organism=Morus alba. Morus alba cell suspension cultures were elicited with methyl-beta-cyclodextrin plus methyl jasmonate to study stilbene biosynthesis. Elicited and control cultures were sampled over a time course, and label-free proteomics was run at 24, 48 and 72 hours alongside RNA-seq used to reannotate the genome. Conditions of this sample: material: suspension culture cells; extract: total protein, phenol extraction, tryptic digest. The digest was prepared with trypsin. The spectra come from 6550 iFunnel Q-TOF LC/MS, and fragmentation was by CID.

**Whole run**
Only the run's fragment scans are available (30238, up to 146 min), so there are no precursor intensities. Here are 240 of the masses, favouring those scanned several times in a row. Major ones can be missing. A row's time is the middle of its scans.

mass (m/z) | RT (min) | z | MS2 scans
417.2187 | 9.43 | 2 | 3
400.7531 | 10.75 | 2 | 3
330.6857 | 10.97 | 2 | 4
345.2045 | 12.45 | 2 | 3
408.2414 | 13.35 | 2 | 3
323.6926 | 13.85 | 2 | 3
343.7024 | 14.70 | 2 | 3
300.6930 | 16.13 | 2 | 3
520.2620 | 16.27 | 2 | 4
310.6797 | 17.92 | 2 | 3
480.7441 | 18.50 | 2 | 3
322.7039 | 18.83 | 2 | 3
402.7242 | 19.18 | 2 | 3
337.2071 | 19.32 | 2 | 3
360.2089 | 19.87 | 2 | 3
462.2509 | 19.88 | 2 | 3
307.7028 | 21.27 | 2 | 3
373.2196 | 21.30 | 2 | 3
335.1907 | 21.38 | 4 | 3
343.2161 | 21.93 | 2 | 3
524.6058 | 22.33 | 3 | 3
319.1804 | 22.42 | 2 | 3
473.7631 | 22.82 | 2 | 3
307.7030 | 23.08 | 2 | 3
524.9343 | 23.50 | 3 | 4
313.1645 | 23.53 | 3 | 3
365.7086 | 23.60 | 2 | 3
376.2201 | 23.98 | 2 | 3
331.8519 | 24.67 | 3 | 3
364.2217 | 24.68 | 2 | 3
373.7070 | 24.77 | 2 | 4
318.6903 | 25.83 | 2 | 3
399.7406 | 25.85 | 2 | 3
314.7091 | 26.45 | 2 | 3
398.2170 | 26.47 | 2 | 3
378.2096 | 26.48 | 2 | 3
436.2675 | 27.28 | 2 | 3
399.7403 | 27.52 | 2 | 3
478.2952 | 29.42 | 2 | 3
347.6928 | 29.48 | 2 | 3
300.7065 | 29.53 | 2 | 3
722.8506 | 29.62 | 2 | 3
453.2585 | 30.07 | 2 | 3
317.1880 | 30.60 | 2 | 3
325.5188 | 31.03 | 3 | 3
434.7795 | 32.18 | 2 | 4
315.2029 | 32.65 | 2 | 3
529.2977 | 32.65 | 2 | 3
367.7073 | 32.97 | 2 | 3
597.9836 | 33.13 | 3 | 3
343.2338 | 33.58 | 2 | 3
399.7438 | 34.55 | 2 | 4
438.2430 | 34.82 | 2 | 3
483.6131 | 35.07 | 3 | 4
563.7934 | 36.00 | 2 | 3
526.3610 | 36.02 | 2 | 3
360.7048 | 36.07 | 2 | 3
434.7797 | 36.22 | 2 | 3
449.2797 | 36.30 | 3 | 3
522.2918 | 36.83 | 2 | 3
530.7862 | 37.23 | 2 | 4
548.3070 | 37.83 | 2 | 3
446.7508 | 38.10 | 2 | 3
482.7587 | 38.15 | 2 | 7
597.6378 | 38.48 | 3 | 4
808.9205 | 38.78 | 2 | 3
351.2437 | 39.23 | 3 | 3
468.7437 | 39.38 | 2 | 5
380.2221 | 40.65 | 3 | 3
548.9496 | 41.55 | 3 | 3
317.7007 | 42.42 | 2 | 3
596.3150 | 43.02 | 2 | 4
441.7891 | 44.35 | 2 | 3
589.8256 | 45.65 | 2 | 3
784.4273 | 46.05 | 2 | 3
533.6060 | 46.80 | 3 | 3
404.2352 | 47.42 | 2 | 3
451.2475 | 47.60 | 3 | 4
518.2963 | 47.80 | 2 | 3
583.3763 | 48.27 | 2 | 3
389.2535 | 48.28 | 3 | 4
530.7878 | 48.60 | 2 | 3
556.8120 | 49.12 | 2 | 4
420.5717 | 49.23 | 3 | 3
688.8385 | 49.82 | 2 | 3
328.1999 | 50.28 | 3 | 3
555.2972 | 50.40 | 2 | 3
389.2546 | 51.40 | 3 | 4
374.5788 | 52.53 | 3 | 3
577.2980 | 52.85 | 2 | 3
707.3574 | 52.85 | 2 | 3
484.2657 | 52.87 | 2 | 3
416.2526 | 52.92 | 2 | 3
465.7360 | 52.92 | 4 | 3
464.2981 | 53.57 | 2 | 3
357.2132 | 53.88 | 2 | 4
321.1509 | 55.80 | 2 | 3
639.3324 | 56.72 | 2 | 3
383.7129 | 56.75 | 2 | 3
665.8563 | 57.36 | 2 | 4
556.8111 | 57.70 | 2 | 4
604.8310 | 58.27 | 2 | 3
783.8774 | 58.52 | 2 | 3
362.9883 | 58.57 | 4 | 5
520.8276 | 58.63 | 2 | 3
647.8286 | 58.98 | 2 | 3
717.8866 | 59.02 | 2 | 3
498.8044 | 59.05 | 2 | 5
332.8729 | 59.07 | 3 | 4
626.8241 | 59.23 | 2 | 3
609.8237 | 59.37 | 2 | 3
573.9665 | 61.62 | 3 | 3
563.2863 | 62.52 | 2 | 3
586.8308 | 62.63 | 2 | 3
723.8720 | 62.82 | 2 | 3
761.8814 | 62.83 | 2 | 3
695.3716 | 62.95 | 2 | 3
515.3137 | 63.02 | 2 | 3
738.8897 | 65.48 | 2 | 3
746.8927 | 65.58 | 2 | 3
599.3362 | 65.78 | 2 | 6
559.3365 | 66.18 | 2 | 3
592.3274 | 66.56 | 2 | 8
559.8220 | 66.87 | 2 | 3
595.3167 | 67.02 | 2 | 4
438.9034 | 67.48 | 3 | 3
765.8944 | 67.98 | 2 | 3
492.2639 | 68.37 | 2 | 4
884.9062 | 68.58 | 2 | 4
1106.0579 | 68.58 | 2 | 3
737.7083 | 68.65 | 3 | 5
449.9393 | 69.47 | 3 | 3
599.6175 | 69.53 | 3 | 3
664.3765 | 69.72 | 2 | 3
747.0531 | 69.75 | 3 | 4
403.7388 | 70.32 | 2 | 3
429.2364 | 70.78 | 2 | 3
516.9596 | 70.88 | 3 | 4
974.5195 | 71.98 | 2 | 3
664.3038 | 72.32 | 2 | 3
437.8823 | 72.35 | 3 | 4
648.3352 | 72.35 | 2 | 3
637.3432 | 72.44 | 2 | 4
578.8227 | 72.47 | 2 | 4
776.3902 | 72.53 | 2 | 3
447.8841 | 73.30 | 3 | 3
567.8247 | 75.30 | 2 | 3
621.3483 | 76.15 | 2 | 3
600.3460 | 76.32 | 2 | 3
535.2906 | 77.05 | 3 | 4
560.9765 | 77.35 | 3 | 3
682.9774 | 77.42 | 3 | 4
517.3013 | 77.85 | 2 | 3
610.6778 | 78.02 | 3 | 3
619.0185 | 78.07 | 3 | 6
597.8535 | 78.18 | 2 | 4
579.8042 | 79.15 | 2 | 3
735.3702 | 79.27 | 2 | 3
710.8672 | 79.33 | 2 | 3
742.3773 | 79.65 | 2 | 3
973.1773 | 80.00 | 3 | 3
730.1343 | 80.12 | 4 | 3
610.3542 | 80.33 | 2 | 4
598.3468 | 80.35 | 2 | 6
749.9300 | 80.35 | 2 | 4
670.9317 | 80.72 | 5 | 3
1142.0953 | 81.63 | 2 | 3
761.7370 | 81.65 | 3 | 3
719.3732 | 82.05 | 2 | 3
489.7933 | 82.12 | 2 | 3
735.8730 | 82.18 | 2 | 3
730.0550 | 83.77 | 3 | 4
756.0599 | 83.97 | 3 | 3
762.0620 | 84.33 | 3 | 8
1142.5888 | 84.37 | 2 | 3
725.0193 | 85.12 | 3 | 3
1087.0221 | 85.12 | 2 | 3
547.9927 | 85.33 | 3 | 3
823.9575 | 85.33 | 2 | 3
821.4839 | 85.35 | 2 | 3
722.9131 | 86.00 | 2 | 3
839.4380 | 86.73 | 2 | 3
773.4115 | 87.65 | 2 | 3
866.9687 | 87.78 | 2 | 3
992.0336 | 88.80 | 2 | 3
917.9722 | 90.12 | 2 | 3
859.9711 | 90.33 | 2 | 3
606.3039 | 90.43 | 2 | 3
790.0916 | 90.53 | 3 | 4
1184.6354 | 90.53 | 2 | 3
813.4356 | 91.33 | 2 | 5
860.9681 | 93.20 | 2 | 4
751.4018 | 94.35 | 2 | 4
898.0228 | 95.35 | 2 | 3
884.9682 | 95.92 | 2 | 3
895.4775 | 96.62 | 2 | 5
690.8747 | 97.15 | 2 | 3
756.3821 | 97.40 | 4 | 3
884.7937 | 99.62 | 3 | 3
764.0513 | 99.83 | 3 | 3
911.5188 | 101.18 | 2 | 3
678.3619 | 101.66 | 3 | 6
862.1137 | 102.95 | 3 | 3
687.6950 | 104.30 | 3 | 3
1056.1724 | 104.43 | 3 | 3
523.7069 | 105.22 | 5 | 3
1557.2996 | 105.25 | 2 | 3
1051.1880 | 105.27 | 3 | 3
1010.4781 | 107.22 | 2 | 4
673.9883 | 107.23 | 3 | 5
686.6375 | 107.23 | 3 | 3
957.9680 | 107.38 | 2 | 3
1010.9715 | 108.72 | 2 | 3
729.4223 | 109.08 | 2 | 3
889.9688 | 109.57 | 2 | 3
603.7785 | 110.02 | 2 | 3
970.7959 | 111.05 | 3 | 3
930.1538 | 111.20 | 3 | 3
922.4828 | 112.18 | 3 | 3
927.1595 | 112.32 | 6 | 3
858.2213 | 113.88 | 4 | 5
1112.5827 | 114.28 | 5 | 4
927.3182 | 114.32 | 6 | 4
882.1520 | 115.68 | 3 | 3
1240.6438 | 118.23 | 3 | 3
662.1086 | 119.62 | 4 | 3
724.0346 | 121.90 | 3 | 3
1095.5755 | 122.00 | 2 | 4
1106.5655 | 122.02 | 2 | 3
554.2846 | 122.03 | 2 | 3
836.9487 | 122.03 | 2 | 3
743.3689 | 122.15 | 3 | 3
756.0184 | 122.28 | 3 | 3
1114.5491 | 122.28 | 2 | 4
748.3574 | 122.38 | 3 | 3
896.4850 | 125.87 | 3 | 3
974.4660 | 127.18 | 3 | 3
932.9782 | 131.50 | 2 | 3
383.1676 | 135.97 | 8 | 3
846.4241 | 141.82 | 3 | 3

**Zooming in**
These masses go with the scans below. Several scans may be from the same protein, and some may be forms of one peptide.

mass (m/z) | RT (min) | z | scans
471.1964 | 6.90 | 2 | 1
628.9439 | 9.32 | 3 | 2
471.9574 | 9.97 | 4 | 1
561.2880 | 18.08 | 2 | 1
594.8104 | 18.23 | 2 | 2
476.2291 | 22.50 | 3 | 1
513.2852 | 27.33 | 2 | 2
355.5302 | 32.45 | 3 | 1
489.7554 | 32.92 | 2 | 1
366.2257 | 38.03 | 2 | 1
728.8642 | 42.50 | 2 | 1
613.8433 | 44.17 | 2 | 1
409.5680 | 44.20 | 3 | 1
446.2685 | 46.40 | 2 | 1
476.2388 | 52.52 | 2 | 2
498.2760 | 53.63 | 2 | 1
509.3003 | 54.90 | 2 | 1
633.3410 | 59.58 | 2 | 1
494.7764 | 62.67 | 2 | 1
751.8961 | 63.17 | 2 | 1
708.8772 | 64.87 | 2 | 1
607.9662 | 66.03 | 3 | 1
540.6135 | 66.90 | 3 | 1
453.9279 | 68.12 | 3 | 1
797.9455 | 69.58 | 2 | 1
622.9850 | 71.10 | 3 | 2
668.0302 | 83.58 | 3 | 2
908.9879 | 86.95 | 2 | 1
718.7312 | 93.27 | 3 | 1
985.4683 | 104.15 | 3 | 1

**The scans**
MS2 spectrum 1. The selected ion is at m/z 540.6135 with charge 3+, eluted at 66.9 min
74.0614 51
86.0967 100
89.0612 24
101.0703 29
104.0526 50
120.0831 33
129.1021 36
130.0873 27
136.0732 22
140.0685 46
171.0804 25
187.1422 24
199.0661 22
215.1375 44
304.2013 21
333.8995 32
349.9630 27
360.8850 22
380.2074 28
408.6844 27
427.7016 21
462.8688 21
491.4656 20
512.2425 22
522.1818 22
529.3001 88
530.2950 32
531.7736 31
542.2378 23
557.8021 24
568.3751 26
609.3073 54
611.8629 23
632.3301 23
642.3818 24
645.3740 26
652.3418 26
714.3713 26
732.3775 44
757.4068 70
Hits:
* TILSSETMDIPEGVK (confidence 0.90)
From: 60S ribosomal protein L9 (L484_000672, W9SMP3, Morus notabilis)
Matched peaks:
74.0614 y1++
86.0967 immonium L/I
104.0526 immonium M
129.1021 y1-H2O+
130.0873 y1-NH3+
187.1422 a2+
215.1375 b2+
529.3001 y5+
642.3818 y6+
714.3713 b7-H2O+
732.3775 b7+
757.4068 y7+

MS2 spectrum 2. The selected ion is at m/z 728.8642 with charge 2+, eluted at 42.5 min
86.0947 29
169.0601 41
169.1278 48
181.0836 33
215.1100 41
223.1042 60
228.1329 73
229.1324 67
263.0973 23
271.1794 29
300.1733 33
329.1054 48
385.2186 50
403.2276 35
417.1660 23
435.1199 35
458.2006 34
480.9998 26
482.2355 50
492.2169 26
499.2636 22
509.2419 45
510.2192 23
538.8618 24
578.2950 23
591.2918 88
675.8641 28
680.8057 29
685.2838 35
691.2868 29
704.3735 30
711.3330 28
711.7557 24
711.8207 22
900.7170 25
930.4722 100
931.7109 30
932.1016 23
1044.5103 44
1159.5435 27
Hits:
* GLGAGGNPEIGMNAAK (confidence 0.90)
From: Cell division protein FtsZ-2-2-like protein (L484_015396, W9RNX7, Morus notabilis)
Matched peaks:
86.0947 immonium L/I
228.1329 b3+
385.2186 y4-H2O+
403.2276 y4+
509.2419 b7-H2O+
591.2918 y6+
704.3735 y7+
930.4722 y9+
1044.5103 y10+

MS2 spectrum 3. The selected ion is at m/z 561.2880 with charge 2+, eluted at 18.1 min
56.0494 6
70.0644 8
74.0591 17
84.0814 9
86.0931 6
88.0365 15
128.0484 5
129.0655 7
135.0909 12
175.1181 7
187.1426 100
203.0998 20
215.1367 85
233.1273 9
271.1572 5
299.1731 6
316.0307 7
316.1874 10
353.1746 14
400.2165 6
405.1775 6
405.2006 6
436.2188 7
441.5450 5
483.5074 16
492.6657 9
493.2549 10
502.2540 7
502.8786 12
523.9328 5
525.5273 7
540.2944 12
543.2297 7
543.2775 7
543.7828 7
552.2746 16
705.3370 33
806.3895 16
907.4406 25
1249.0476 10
Hits:
* TLTTPETGSSK (confidence 0.90)
From: RRM domain-containing protein (L484_018090, W9R5T2, Morus notabilis)
Matched peaks:
70.0644 immonium P
74.0591 a1+
84.0814 immonium K-NH3
187.1426 a2+
215.1367 b2+
316.1874 b3+
353.1746 y7++
502.2540 y10-NH3++
552.2746 precursor-H2O++
705.3370 y7+
806.3895 y8+
907.4406 y9+

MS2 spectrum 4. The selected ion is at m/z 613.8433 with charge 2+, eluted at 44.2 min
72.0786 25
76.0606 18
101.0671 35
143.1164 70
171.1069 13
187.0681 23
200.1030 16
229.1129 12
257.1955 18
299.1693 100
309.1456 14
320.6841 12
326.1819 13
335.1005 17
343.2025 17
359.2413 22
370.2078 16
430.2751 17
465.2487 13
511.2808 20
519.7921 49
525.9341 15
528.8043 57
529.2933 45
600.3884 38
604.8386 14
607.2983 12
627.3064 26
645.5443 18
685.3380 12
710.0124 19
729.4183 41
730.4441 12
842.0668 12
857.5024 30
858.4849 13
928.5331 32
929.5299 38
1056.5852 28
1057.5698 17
Hits:
* AVQAQEGIAALR (confidence 0.90)
From: Cell division protein FtsZ-2-2-like protein (L484_015396, W9RNX7, Morus notabilis)
Matched peaks:
72.0786 immonium V
143.1164 a2+
200.1030 QA internal
299.1693 b3+
359.2413 y3+
370.2078 b4+
430.2751 y4+
519.7921 y10-H2O++
600.3884 y6+
604.8386 precursor-H2O++
627.3064 b6+
729.4183 y7+
928.5331 y9+
929.5299 y9+ M+1
1056.5852 y10+

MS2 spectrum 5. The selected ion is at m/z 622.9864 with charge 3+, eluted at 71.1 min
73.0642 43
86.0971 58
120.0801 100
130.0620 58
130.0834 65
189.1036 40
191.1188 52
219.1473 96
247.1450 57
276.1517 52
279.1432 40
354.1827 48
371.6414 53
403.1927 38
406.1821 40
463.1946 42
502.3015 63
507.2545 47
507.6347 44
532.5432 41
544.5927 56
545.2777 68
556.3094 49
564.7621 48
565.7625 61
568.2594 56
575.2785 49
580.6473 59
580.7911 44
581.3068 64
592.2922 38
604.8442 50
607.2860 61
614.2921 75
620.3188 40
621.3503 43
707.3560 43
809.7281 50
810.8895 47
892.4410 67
Hits: unassigned

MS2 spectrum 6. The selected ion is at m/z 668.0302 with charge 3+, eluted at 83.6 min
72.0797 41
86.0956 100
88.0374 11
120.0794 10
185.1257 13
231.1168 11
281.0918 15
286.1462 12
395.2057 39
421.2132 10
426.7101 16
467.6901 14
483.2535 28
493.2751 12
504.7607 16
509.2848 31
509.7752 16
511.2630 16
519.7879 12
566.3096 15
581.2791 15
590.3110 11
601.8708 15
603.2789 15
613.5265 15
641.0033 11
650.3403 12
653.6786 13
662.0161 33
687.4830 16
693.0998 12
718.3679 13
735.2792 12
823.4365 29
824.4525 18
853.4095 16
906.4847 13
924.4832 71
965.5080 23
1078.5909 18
Hits:
* TALSHVENLITGVTK[Carbamyl]GYR (confidence 0.40)
From: 60S ribosomal protein L9 (L484_000672, W9SMP3, Morus notabilis), if the peptide is right
Matched peaks:
72.0797 immonium V
86.0956 immonium L/I
185.1257 AL internal
395.2057 y3+
426.7101 b8++
483.2535 b9++
566.3096 y4+
590.3110 b11++
662.0161 precursor-H2O+++
823.4365 y7+
824.4525 b16-NH3++
906.4847 y8-H2O+
924.4832 y8+
965.5080 b9+
1078.5909 b10+

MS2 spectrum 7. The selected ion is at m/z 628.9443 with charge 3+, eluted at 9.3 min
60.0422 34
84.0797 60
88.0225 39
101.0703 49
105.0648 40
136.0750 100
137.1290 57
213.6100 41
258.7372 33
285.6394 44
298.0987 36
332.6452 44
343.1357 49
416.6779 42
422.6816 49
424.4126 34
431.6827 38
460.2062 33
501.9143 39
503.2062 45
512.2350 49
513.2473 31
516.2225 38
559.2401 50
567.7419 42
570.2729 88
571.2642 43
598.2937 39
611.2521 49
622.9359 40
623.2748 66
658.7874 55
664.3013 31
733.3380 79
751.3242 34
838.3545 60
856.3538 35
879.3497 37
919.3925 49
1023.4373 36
Hits:
* KNEYESSQGEHGSGYGR (confidence 0.90)
From: Pro-resilin (L484_013569, W9QPR4, Morus notabilis)
Matched peaks:
84.0797 immonium K-NH3
101.0703 immonium Q
136.0750 immonium Y
332.6452 b5++
422.6816 y8-H2O++
460.2062 y9++
559.2401 y11-NH3++
567.7419 y11++
622.9359 precursor-H2O+++
623.2748 precursor-NH3+++
664.3013 b5+
733.3380 y7+
751.3242 b6+
838.3545 b7+
919.3925 y9+
1023.4373 b9+

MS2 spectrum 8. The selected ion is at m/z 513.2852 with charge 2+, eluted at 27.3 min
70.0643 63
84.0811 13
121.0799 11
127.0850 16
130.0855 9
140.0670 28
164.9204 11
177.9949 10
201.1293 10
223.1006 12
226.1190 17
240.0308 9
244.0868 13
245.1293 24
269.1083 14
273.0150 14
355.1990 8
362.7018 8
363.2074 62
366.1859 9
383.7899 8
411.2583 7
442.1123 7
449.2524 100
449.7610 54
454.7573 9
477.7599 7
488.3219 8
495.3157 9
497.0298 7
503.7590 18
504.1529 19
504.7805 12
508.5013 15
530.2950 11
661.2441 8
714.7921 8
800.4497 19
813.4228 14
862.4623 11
Hits:
* AGPPVDQTIK (confidence 0.90)
From: 6-phosphogluconate dehydrogenase, decarboxylating (L484_026532, W9QZ41, Morus notabilis)
Matched peaks:
70.0643 immonium P
84.0811 immonium K-NH3
130.0855 y1-NH3+
226.1190 b3+
449.2524 y8++
477.7599 y9++
504.7805 precursor-NH3++
800.4497 y7+

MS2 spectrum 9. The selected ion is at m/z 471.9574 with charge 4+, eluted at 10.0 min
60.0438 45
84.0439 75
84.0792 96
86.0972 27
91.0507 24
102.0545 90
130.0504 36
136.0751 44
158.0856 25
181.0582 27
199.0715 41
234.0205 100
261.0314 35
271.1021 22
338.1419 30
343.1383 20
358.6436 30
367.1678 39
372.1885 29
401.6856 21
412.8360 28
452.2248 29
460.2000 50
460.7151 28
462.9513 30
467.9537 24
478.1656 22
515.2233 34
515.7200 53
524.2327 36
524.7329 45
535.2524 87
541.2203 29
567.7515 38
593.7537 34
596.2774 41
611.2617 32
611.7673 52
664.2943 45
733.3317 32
The same neutral mass as scan 7, in a different charge state. Shared peaks include scan 7's b5+, y7+, y9++ and y11++.
Hits:
* KNEYESSQGEHGSGYGR (confidence 0.99)
From: Pro-resilin (L484_013569, W9QPR4, Morus notabilis)
Matched peaks:
60.0438 immonium S
84.0439 immonium E-H2O
84.0792 immonium K-NH3
102.0545 immonium E
136.0751 immonium Y
367.1678 y7++
372.1885 b3+
452.2248 y4+
460.2000 y9++
515.2233 y10-H2O++
515.7200 y10-NH3++
524.2327 y10++
524.7329 y10++ M+1
535.2524 b4+
567.7515 y11++
596.2774 y6+
611.2617 y12++
664.2943 b5+
733.3317 y7+

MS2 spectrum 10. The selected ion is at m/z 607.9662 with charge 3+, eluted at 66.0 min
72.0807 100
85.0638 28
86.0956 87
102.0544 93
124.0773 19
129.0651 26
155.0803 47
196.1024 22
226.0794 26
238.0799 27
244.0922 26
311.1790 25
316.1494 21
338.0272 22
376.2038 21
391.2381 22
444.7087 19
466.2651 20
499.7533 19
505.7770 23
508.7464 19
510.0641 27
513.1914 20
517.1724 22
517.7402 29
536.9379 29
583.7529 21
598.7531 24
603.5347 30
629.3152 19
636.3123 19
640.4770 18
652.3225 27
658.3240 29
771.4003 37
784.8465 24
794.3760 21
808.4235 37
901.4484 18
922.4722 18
Hits:
* AFQDPVLENGVDAGVYK (confidence 0.90)
From: Single-stranded DNA-binding protein (L484_022283, W9SGS7, Morus notabilis)
Matched peaks:
72.0807 immonium V
86.0956 immonium L/I
102.0544 immonium E
244.0922 DAG internal
376.2038 y7++
391.2381 y3-H2O+
466.2651 y4+
517.7402 y10-NH3++
652.3225 y6+
658.3240 b6+
771.4003 b7+
808.4235 y8+
922.4722 y9+

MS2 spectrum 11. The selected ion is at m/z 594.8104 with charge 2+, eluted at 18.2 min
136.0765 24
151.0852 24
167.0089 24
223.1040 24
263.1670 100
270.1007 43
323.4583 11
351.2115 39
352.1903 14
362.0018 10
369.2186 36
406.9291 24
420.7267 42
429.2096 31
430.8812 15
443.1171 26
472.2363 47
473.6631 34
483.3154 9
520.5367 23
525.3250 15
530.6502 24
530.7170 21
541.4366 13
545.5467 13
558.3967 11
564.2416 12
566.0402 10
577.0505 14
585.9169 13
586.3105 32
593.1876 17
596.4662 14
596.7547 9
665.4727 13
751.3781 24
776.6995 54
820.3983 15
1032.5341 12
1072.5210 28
Hits:
* VSYANERPPR (confidence 0.60)
From: Glycine-rich RNA-binding protein 2 (L484_002067, W9R7J8, Morus notabilis), if the peptide is right
Matched peaks:
136.0765 immonium Y
351.2115 y3-H2O+
369.2186 y3+
525.3250 y4+
751.3781 y6-NH3+
820.3983 b7+
1072.5210 y9-NH3+

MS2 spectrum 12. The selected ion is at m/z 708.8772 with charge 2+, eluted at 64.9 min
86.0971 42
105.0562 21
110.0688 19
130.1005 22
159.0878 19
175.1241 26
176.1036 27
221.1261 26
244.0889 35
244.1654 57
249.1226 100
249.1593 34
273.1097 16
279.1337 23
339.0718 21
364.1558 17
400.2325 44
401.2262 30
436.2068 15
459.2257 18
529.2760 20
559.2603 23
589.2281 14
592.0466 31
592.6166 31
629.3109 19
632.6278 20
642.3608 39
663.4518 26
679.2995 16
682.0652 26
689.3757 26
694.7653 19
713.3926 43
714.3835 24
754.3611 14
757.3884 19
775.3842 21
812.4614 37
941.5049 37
Hits:
* TFLNEVAIEPQR (confidence 0.99)
From: FHA domain-containing protein DDL (L484_017800, W9QXP5, Morus notabilis)
Matched peaks:
86.0971 immonium L/I
221.1261 a2+
249.1226 b2+
400.2325 y3+
459.2257 b4-NH3+
529.2760 y4+
642.3608 y5+
713.3926 y6+
757.3884 b7-H2O+
775.3842 b7+
812.4614 y7+
941.5049 y8+

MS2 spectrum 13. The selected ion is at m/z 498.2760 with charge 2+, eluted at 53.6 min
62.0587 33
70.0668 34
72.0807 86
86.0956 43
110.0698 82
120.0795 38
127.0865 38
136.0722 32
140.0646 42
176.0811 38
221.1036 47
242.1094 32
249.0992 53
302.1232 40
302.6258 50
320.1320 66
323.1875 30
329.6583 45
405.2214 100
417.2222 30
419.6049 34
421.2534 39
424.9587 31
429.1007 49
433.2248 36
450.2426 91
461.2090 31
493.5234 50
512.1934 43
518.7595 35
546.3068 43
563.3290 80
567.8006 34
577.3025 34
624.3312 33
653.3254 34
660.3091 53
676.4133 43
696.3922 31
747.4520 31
Hits:
* [Gln->pyro-Glu]-QHAIIQFR (confidence 0.95)
From: FHA domain-containing protein DDL (L484_017800, W9QXP5, Morus notabilis)
Matched peaks:
86.0956 immonium L/I
110.0698 immonium H
120.0795 immonium F
221.1036 a2+
249.0992 b2+
302.1232 b3-H2O+
320.1320 b3+
405.2214 a4+
433.2248 b4+
450.2426 y3+
546.3068 b5+
563.3290 y4+
676.4133 y5+
747.4520 y6+

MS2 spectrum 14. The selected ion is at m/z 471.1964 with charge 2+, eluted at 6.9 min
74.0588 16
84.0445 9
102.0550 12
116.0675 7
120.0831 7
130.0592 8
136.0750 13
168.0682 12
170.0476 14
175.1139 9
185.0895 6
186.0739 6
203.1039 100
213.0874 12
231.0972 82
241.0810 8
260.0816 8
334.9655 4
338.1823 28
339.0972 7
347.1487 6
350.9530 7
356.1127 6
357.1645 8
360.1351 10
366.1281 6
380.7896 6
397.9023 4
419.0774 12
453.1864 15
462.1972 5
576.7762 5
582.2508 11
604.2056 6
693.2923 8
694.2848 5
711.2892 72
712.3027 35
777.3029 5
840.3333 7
Hits:
* SE[Methyl]EEDYR (confidence 0.60)
From: Pro-resilin (L484_013569, W9QPR4, Morus notabilis), if the peptide is right
Matched peaks:
84.0445 immonium E-H2O
102.0550 immonium E
136.0750 immonium Y
203.1039 a2+
213.0874 b2-H2O+
231.0972 b2+
338.1823 y2+
347.1487 y5-H2O++
360.1351 b3+
462.1972 precursor-H2O++
582.2508 y4+
604.2056 b5+
693.2923 y5-H2O+
711.2892 y5+

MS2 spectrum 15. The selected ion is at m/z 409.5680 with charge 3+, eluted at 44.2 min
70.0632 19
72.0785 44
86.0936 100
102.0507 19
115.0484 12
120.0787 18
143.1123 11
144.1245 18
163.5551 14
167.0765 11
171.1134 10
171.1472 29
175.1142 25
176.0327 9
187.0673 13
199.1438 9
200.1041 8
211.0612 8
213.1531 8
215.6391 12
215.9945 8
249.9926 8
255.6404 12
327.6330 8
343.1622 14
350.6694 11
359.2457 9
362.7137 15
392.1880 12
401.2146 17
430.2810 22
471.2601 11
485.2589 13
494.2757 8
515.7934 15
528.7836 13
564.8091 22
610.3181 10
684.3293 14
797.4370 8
Hits:
* AVQAQEGIAALR (confidence 0.90)
From: Cell division protein FtsZ-2-2-like protein (L484_015396, W9RNX7, Morus notabilis)
Matched peaks:
72.0785 immonium V
86.0936 immonium L/I
171.1134 b2+
215.6391 y4++
359.2457 y3+
430.2810 y4+
528.7836 y10++
684.3293 b7+

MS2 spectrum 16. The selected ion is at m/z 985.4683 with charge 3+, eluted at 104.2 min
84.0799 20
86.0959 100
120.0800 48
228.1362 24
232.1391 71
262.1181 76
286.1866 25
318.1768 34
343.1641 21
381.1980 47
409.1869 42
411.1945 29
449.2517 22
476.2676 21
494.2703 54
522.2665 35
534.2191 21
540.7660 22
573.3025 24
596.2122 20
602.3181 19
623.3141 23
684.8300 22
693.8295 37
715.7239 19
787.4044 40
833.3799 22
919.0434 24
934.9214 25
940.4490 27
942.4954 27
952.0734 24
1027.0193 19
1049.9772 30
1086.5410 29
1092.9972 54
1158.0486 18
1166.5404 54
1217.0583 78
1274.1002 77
Hits: unknown

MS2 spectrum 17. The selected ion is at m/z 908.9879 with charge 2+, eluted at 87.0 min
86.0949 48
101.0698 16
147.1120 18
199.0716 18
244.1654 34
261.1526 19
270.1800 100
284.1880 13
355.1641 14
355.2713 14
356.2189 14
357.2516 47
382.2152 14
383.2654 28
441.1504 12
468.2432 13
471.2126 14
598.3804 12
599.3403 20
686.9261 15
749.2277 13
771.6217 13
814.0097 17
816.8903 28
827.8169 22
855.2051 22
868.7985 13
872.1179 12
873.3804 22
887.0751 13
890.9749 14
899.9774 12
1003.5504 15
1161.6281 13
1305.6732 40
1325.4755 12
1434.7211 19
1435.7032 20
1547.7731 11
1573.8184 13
Hits:
* GVLLESGSAEEFQLLPK (confidence 0.99)
From: monodehydroascorbate reductase (NADH) (L484_024220, W9QH91, Morus notabilis)
Matched peaks:
86.0949 immonium L/I
101.0698 immonium Q
147.1120 y1+
244.1654 y2+
270.1800 b3+
355.2713 a4+
356.2189 LLE internal
357.2516 y3+
383.2654 b4+
598.3804 y5+
599.3403 b6+
899.9774 precursor-H2O++
1003.5504 y8+
1161.6281 y10+
1305.6732 y12+
1434.7211 y13+
1547.7731 y14+
1573.8184 b15+

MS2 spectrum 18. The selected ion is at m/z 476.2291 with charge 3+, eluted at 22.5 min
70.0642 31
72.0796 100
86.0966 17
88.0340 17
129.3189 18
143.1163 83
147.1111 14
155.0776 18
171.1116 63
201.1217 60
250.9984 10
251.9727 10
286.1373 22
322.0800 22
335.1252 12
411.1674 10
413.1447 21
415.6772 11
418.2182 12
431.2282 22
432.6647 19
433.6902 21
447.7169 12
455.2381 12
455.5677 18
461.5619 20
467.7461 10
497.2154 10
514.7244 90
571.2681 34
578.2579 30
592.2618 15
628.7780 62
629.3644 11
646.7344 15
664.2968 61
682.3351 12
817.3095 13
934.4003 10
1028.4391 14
Hits:
* VADIPTDHPSC[Carbamidomethyl]SK (confidence 0.99)
From: FHA domain-containing protein DDL (L484_017800, W9QXP5, Morus notabilis)
Matched peaks:
70.0642 immonium P
72.0796 immonium V
86.0966 immonium L/I
143.1163 a2+
147.1111 y1+
171.1116 b2+
286.1373 b3+
415.6772 y7++
514.7244 y9++
571.2681 y10++
578.2579 y5+
628.7780 y11++
664.2968 y12++
1028.4391 y9+

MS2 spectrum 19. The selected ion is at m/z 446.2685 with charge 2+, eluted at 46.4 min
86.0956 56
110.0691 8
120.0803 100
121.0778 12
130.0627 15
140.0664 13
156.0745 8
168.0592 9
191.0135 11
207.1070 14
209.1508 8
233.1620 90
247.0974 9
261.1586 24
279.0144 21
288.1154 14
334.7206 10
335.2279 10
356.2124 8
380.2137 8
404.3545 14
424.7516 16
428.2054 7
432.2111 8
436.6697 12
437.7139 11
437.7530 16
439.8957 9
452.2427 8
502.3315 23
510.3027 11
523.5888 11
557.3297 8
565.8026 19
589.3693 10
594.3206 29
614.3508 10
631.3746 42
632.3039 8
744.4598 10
Hits:
* FLELK[Carbamyl]AK (confidence 0.45)
* FLELKAK[Carbamyl] (confidence 0.45)
These differ only in where the modification sits.
From: Actin-depolymerizing factor 2 (L484_025394, W9RCV0, Morus notabilis)
Matched peaks for the first candidate:
86.0956 immonium L/I
120.0803 immonium F
233.1620 a2+
261.1586 b2+
437.7530 precursor-NH3++
502.3315 y4+
614.3508 y5-NH3+
631.3746 y5+
744.4598 y6+

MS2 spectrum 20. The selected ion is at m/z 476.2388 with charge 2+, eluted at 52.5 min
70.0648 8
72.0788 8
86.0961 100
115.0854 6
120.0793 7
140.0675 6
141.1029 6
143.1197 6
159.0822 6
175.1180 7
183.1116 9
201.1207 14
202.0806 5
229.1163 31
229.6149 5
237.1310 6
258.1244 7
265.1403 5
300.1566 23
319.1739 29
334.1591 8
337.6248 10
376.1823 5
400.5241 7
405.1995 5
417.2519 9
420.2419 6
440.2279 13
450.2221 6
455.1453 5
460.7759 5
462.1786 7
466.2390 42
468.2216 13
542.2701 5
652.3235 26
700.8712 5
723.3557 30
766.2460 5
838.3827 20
Hits:
* IDAWFGSR (confidence 0.99)
From: 60S ribosomal protein L9 (L484_000672, W9SMP3, Morus notabilis)
Matched peaks:
86.0961 immonium L/I
120.0793 immonium F
175.1180 y1+
201.1207 a2+
229.1163 b2+
258.1244 AW internal
300.1566 b3+
319.1739 y3+
466.2390 y4+
468.2216 b4-H2O+
652.3235 y5+
723.3557 y6+
838.3827 y7+

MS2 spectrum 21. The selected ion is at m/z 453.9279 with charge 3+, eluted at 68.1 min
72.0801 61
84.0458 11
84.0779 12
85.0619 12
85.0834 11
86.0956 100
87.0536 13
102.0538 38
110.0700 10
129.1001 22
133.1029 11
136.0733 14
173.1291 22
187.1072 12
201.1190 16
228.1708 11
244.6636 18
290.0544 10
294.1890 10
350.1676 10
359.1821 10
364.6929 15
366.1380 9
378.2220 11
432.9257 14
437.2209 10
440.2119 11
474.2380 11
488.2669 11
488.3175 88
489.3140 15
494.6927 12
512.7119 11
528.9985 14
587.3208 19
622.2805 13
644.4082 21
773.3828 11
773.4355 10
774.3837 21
Hits:
* KVDMLEGVSIIR (confidence 0.99)
From: a variant or close relative of 60S ribosomal protein L9 (L484_000672, W9SMP3, Morus notabilis)
Matched peaks:
72.0801 immonium V
86.0956 immonium L/I
102.0538 immonium E
187.1072 VS internal
228.1708 b2+
244.6636 y4++
350.1676 b6-NH3++
378.2220 y7-H2O++
474.2380 b4+
488.3175 y4+
587.3208 b5+
644.4082 y6+
773.3828 b7+

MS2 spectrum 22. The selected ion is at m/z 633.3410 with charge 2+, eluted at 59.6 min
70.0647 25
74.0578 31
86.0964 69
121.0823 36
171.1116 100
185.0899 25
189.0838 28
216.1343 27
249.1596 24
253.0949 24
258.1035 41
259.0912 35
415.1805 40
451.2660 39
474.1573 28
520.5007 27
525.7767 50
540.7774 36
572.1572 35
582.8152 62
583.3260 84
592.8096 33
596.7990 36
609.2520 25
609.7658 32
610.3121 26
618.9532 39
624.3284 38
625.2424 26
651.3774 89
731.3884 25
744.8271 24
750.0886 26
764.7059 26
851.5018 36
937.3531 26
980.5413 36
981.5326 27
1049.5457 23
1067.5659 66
Hits:
* TPSESISILYR (confidence 0.99)
From: 26S proteasome non-ATPase regulatory subunit 11 (L484_020511, W9SB87, Morus notabilis)
Matched peaks:
70.0647 immonium P
86.0964 immonium L/I
171.1116 a2+
185.0899 PS internal
415.1805 b4+
451.2660 y3+
525.7767 y9-NH3++
582.8152 y10++
624.3284 precursor-H2O++
651.3774 y5+
851.5018 y7+
980.5413 y8+
1049.5457 y9-H2O+
1067.5659 y9+

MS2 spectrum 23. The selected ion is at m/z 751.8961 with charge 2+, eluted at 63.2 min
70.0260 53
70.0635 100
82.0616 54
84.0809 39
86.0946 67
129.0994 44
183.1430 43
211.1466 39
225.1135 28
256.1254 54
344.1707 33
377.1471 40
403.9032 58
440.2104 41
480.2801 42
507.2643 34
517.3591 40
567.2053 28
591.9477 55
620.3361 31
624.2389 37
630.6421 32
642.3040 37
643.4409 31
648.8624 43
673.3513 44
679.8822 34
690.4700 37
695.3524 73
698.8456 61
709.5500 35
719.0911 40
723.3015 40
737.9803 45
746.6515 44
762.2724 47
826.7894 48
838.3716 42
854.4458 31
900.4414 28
Hits:
* IPGTSADLQISLC[Carbamidomethyl]K (confidence 0.90)
From: 26S proteasome non-ATPase regulatory subunit 11 (L484_020511, W9SB87, Morus notabilis)
Matched peaks:
70.0635 immonium P
84.0809 immonium K-NH3
86.0946 immonium L/I
211.1466 b2+
256.1254 PGT internal
507.2643 y4+
620.3361 y5+
642.3040 b7+
695.3524 y13++

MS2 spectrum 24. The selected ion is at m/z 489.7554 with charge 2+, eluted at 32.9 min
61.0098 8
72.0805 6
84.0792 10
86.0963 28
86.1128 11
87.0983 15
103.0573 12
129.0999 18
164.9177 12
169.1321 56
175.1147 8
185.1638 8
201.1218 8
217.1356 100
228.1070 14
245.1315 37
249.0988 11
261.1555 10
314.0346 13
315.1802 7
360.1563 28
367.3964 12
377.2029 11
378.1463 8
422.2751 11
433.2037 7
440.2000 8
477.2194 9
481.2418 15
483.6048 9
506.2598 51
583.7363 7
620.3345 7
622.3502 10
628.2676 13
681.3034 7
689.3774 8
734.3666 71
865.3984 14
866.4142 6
Hits:
* LMDLGSTNK (confidence 0.90)
From: FHA domain-containing protein DDL (L484_017800, W9QXP5, Morus notabilis)
Matched peaks:
84.0792 immonium K-NH3
86.0963 immonium L/I
217.1356 a2+
245.1315 b2+
261.1555 y2+
360.1563 b3+
433.2037 y8++
481.2418 precursor-NH3++
506.2598 y5+
734.3666 y7+
865.3984 y8+

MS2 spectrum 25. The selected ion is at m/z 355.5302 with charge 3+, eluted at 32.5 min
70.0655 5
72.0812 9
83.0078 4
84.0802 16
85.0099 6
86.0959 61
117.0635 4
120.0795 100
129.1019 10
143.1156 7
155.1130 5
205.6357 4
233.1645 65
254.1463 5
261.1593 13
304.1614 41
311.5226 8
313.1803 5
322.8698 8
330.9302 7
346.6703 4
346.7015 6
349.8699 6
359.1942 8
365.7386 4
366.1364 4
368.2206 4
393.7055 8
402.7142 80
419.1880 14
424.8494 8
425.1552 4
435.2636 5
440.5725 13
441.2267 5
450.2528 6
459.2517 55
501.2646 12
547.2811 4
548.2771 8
Hits:
* FLSGLKDER (confidence 0.99)
From: 6-phosphogluconate dehydrogenase, decarboxylating (L484_026532, W9QZ41, Morus notabilis)
Matched peaks:
84.0802 immonium K-NH3
86.0959 immonium L/I
120.0795 immonium F
233.1645 a2+
261.1593 b2+
304.1614 y2+
359.1942 y6++
393.7055 y7-H2O++
402.7142 y7++
419.1880 y3+
450.2528 y8-H2O++
459.2517 y8++
547.2811 y4+

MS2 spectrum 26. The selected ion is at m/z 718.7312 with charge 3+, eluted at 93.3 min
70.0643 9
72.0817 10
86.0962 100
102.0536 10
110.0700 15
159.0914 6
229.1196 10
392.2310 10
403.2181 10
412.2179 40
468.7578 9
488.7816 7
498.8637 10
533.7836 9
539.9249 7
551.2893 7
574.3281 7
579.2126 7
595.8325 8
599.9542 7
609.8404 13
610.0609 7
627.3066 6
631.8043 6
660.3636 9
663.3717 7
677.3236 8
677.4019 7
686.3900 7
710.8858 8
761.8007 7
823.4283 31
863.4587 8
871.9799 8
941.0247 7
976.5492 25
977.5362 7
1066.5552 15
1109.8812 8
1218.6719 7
Hits:
* VEIAHIAELIELPVDHVEK (confidence 0.90)
From: 26S proteasome non-ATPase regulatory subunit 11 (L484_020511, W9SB87, Morus notabilis)
Matched peaks:
70.0643 immonium P
72.0817 immonium V
86.0962 immonium L/I
102.0536 immonium E
110.0700 immonium H
229.1196 b2+
403.2181 y7-H2O++
412.2179 y7++
468.7578 y8++
488.7816 b9++
609.8404 b11++
627.3066 y5+
663.3717 b6+
677.3236 PVDHVE internal
710.8858 y12++
823.4283 y7+
863.4587 b8+
976.5492 b9+
1218.6719 b11+

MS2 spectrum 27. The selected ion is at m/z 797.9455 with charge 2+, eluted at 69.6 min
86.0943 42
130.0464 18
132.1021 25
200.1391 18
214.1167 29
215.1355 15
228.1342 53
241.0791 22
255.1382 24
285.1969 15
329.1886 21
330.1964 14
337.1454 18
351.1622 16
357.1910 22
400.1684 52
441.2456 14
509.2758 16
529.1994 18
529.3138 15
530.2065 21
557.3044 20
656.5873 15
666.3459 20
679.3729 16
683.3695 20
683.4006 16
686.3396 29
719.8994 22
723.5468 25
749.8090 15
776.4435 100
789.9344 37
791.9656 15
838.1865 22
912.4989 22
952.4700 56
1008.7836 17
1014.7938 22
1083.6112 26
Hits:
* INVNAK[Carbamyl]IIEVEGPR (confidence 0.90)
From: 60S ribosomal protein L9 (L484_000672, W9SMP3, Morus notabilis)
Matched peaks:
86.0943 immonium L/I
200.1391 a2+
228.1342 b2+
329.1886 y3+
441.2456 b4+
557.3044 y5+
666.3459 b6-NH3+
686.3396 y6+
912.4989 y8+
1083.6112 y9+

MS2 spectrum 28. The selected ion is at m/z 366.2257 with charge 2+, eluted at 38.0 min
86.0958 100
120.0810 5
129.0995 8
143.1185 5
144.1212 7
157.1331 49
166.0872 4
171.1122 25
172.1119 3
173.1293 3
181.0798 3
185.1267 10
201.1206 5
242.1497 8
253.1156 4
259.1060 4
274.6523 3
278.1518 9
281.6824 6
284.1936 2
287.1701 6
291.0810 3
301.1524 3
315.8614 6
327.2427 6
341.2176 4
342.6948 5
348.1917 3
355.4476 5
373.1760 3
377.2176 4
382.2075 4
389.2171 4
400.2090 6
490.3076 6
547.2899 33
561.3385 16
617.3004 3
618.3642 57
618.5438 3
Hits:
* LGAIVMK (confidence 0.90)
From: Single-stranded DNA-binding protein (L484_022283, W9SGS7, Morus notabilis)
Matched peaks:
86.0958 immonium L/I
143.1185 a2+
157.1331 AI-CO internal
171.1122 b2+
185.1267 AI internal
242.1497 b3+
278.1518 y2+
284.1936 AIV internal
341.2176 GAIV internal
377.2176 y3+
490.3076 y4+
561.3385 y5+
618.3642 y6+

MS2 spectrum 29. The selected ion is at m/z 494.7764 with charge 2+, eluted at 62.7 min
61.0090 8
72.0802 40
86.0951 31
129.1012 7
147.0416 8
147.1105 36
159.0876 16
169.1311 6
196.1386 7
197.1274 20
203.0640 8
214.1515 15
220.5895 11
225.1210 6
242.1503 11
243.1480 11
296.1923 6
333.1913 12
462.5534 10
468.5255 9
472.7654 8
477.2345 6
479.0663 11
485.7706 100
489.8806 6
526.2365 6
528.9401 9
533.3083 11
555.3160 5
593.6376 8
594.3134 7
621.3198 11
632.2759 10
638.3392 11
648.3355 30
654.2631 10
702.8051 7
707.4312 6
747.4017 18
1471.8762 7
Hits:
* QLVDSLWK (confidence 0.99)
From: Hsp70-binding protein 1 (L484_009458, W9RWP5, Morus notabilis)
Matched peaks:
72.0802 immonium V
86.0951 immonium L/I
129.1012 y1-H2O+
147.1105 y1+
203.0640 DS internal
214.1515 a2+
225.1210 b2-NH3+
242.1503 b2+
333.1913 y2+
485.7706 precursor-H2O++
533.3083 y4+
648.3355 y5+
747.4017 y6+

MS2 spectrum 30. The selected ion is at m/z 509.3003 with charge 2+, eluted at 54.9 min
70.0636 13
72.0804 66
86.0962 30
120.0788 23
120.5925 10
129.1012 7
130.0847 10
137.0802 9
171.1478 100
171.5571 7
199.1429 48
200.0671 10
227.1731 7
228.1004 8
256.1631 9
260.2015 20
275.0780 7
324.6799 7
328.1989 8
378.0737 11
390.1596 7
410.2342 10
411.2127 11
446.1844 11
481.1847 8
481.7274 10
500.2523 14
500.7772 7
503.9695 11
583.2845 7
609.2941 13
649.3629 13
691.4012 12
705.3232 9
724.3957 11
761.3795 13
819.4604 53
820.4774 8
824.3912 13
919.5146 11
Hits:
* VVGIYPEIK (confidence 0.90)
From: glycerophosphodiester phosphodiesterase (L484_007122, W9RZM5, Morus notabilis)
Matched peaks:
70.0636 immonium P
72.0804 immonium V
86.0962 immonium L/I
129.1012 y1-H2O+
130.0847 y1-NH3+
171.1478 a2+
199.1429 b2+
256.1631 b3+
260.2015 y2+
410.2342 y7++
649.3629 y5+
819.4604 y7+

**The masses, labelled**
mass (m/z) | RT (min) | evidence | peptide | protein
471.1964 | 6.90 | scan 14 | SE[Methyl]EEDYR (uncertain) | Pro-resilin (W9QPR4), if the peptide is right
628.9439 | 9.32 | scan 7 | KNEYESSQGEHGSGYGR | Pro-resilin (W9QPR4)
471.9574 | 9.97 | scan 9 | KNEYESSQGEHGSGYGR | Pro-resilin (W9QPR4)
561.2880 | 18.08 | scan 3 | TLTTPETGSSK | RRM domain-containing protein (W9R5T2)
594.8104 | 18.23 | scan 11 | VSYANERPPR (uncertain) | Glycine-rich RNA-binding protein 2 (W9R7J8), if the peptide is right
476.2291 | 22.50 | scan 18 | VADIPTDHPSC[Carbamidomethyl]SK | FHA domain-containing protein DDL (W9QXP5)
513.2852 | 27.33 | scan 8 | AGPPVDQTIK | 6-phosphogluconate dehydrogenase, decarboxylating (W9QZ41)
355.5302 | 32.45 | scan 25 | FLSGLKDER | 6-phosphogluconate dehydrogenase, decarboxylating (W9QZ41)
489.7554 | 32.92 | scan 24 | LMDLGSTNK | FHA domain-containing protein DDL (W9QXP5)
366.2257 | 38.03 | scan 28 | LGAIVMK | Single-stranded DNA-binding protein (W9SGS7)
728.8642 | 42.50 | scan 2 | GLGAGGNPEIGMNAAK | Cell division protein FtsZ-2-2-like protein (W9RNX7)
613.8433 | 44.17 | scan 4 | AVQAQEGIAALR | Cell division protein FtsZ-2-2-like protein (W9RNX7)
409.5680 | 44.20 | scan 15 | AVQAQEGIAALR | Cell division protein FtsZ-2-2-like protein (W9RNX7)
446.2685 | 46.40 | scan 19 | FLELK[Carbamyl]AK (site uncertain) | Actin-depolymerizing factor 2 (W9RCV0)
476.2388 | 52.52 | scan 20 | IDAWFGSR | 60S ribosomal protein L9 (W9SMP3)
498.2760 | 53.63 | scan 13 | [Gln->pyro-Glu]-QHAIIQFR | FHA domain-containing protein DDL (W9QXP5)
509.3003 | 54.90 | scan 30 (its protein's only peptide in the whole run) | VVGIYPEIK | glycerophosphodiester phosphodiesterase (W9RZM5) (rests on one peptide)
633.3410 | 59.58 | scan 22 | TPSESISILYR | 26S proteasome non-ATPase regulatory subunit 11 (W9SB87)
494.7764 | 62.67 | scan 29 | QLVDSLWK | Hsp70-binding protein 1 (W9RWP5)
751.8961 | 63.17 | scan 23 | IPGTSADLQISLC[Carbamidomethyl]K | 26S proteasome non-ATPase regulatory subunit 11 (W9SB87)
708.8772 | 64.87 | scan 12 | TFLNEVAIEPQR | FHA domain-containing protein DDL (W9QXP5)
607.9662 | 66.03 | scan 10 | AFQDPVLENGVDAGVYK | Single-stranded DNA-binding protein (W9SGS7)
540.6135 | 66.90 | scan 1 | TILSSETMDIPEGVK | 60S ribosomal protein L9 (W9SMP3)
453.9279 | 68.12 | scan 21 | KVDMLEGVSIIR | a variant or close relative of 60S ribosomal protein L9 (W9SMP3)
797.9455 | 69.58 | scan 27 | INVNAK[Carbamyl]IIEVEGPR | 60S ribosomal protein L9 (W9SMP3)
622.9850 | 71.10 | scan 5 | no label | -
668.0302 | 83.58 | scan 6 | TALSHVENLITGVTK[Carbamyl]GYR (only a guess) | 60S ribosomal protein L9 (W9SMP3), if the peptide is right
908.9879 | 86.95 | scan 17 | GVLLESGSAEEFQLLPK | monodehydroascorbate reductase (NADH) (W9QH91)
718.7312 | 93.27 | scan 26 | VEIAHIAELIELPVDHVEK | 26S proteasome non-ATPase regulatory subunit 11 (W9SB87)
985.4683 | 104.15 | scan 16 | no label | -

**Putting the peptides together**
- Scans 1, 20, 21 and 27: 4 peptides of 60S ribosomal protein L9 (L484_000672, W9SMP3, Morus notabilis) or of its close relatives. Scan 6 may belong here too.
- Scans 2, 4 and 15: 2 peptides of Cell division protein FtsZ-2-2-like protein (L484_015396, W9RNX7, Morus notabilis). These scans cover residues 182-197 and 258-269 of its 480 residues.
- Scans 8 and 25: 2 peptides of 6-phosphogluconate dehydrogenase, decarboxylating (L484_026532, W9QZ41, Morus notabilis). These scans cover residues 80-89 and 293-301 of its 485 residues.
- Scans 10 and 28: 2 peptides of Single-stranded DNA-binding protein (L484_022283, W9SGS7, Morus notabilis). These scans cover residues 74-90 and 155-161 of its 226 residues.
- Scans 12, 13, 18 and 24: 4 peptides of FHA domain-containing protein DDL (L484_017800, W9QXP5, Morus notabilis). These scans cover residues 315-335 and 354-374 of its 426 residues.
- Scans 22, 23 and 26: 3 peptides of 26S proteasome non-ATPase regulatory subunit 11 (L484_020511, W9SB87, Morus notabilis). These scans cover residues 23-33, 101-114 and 347-365 of its 425 residues.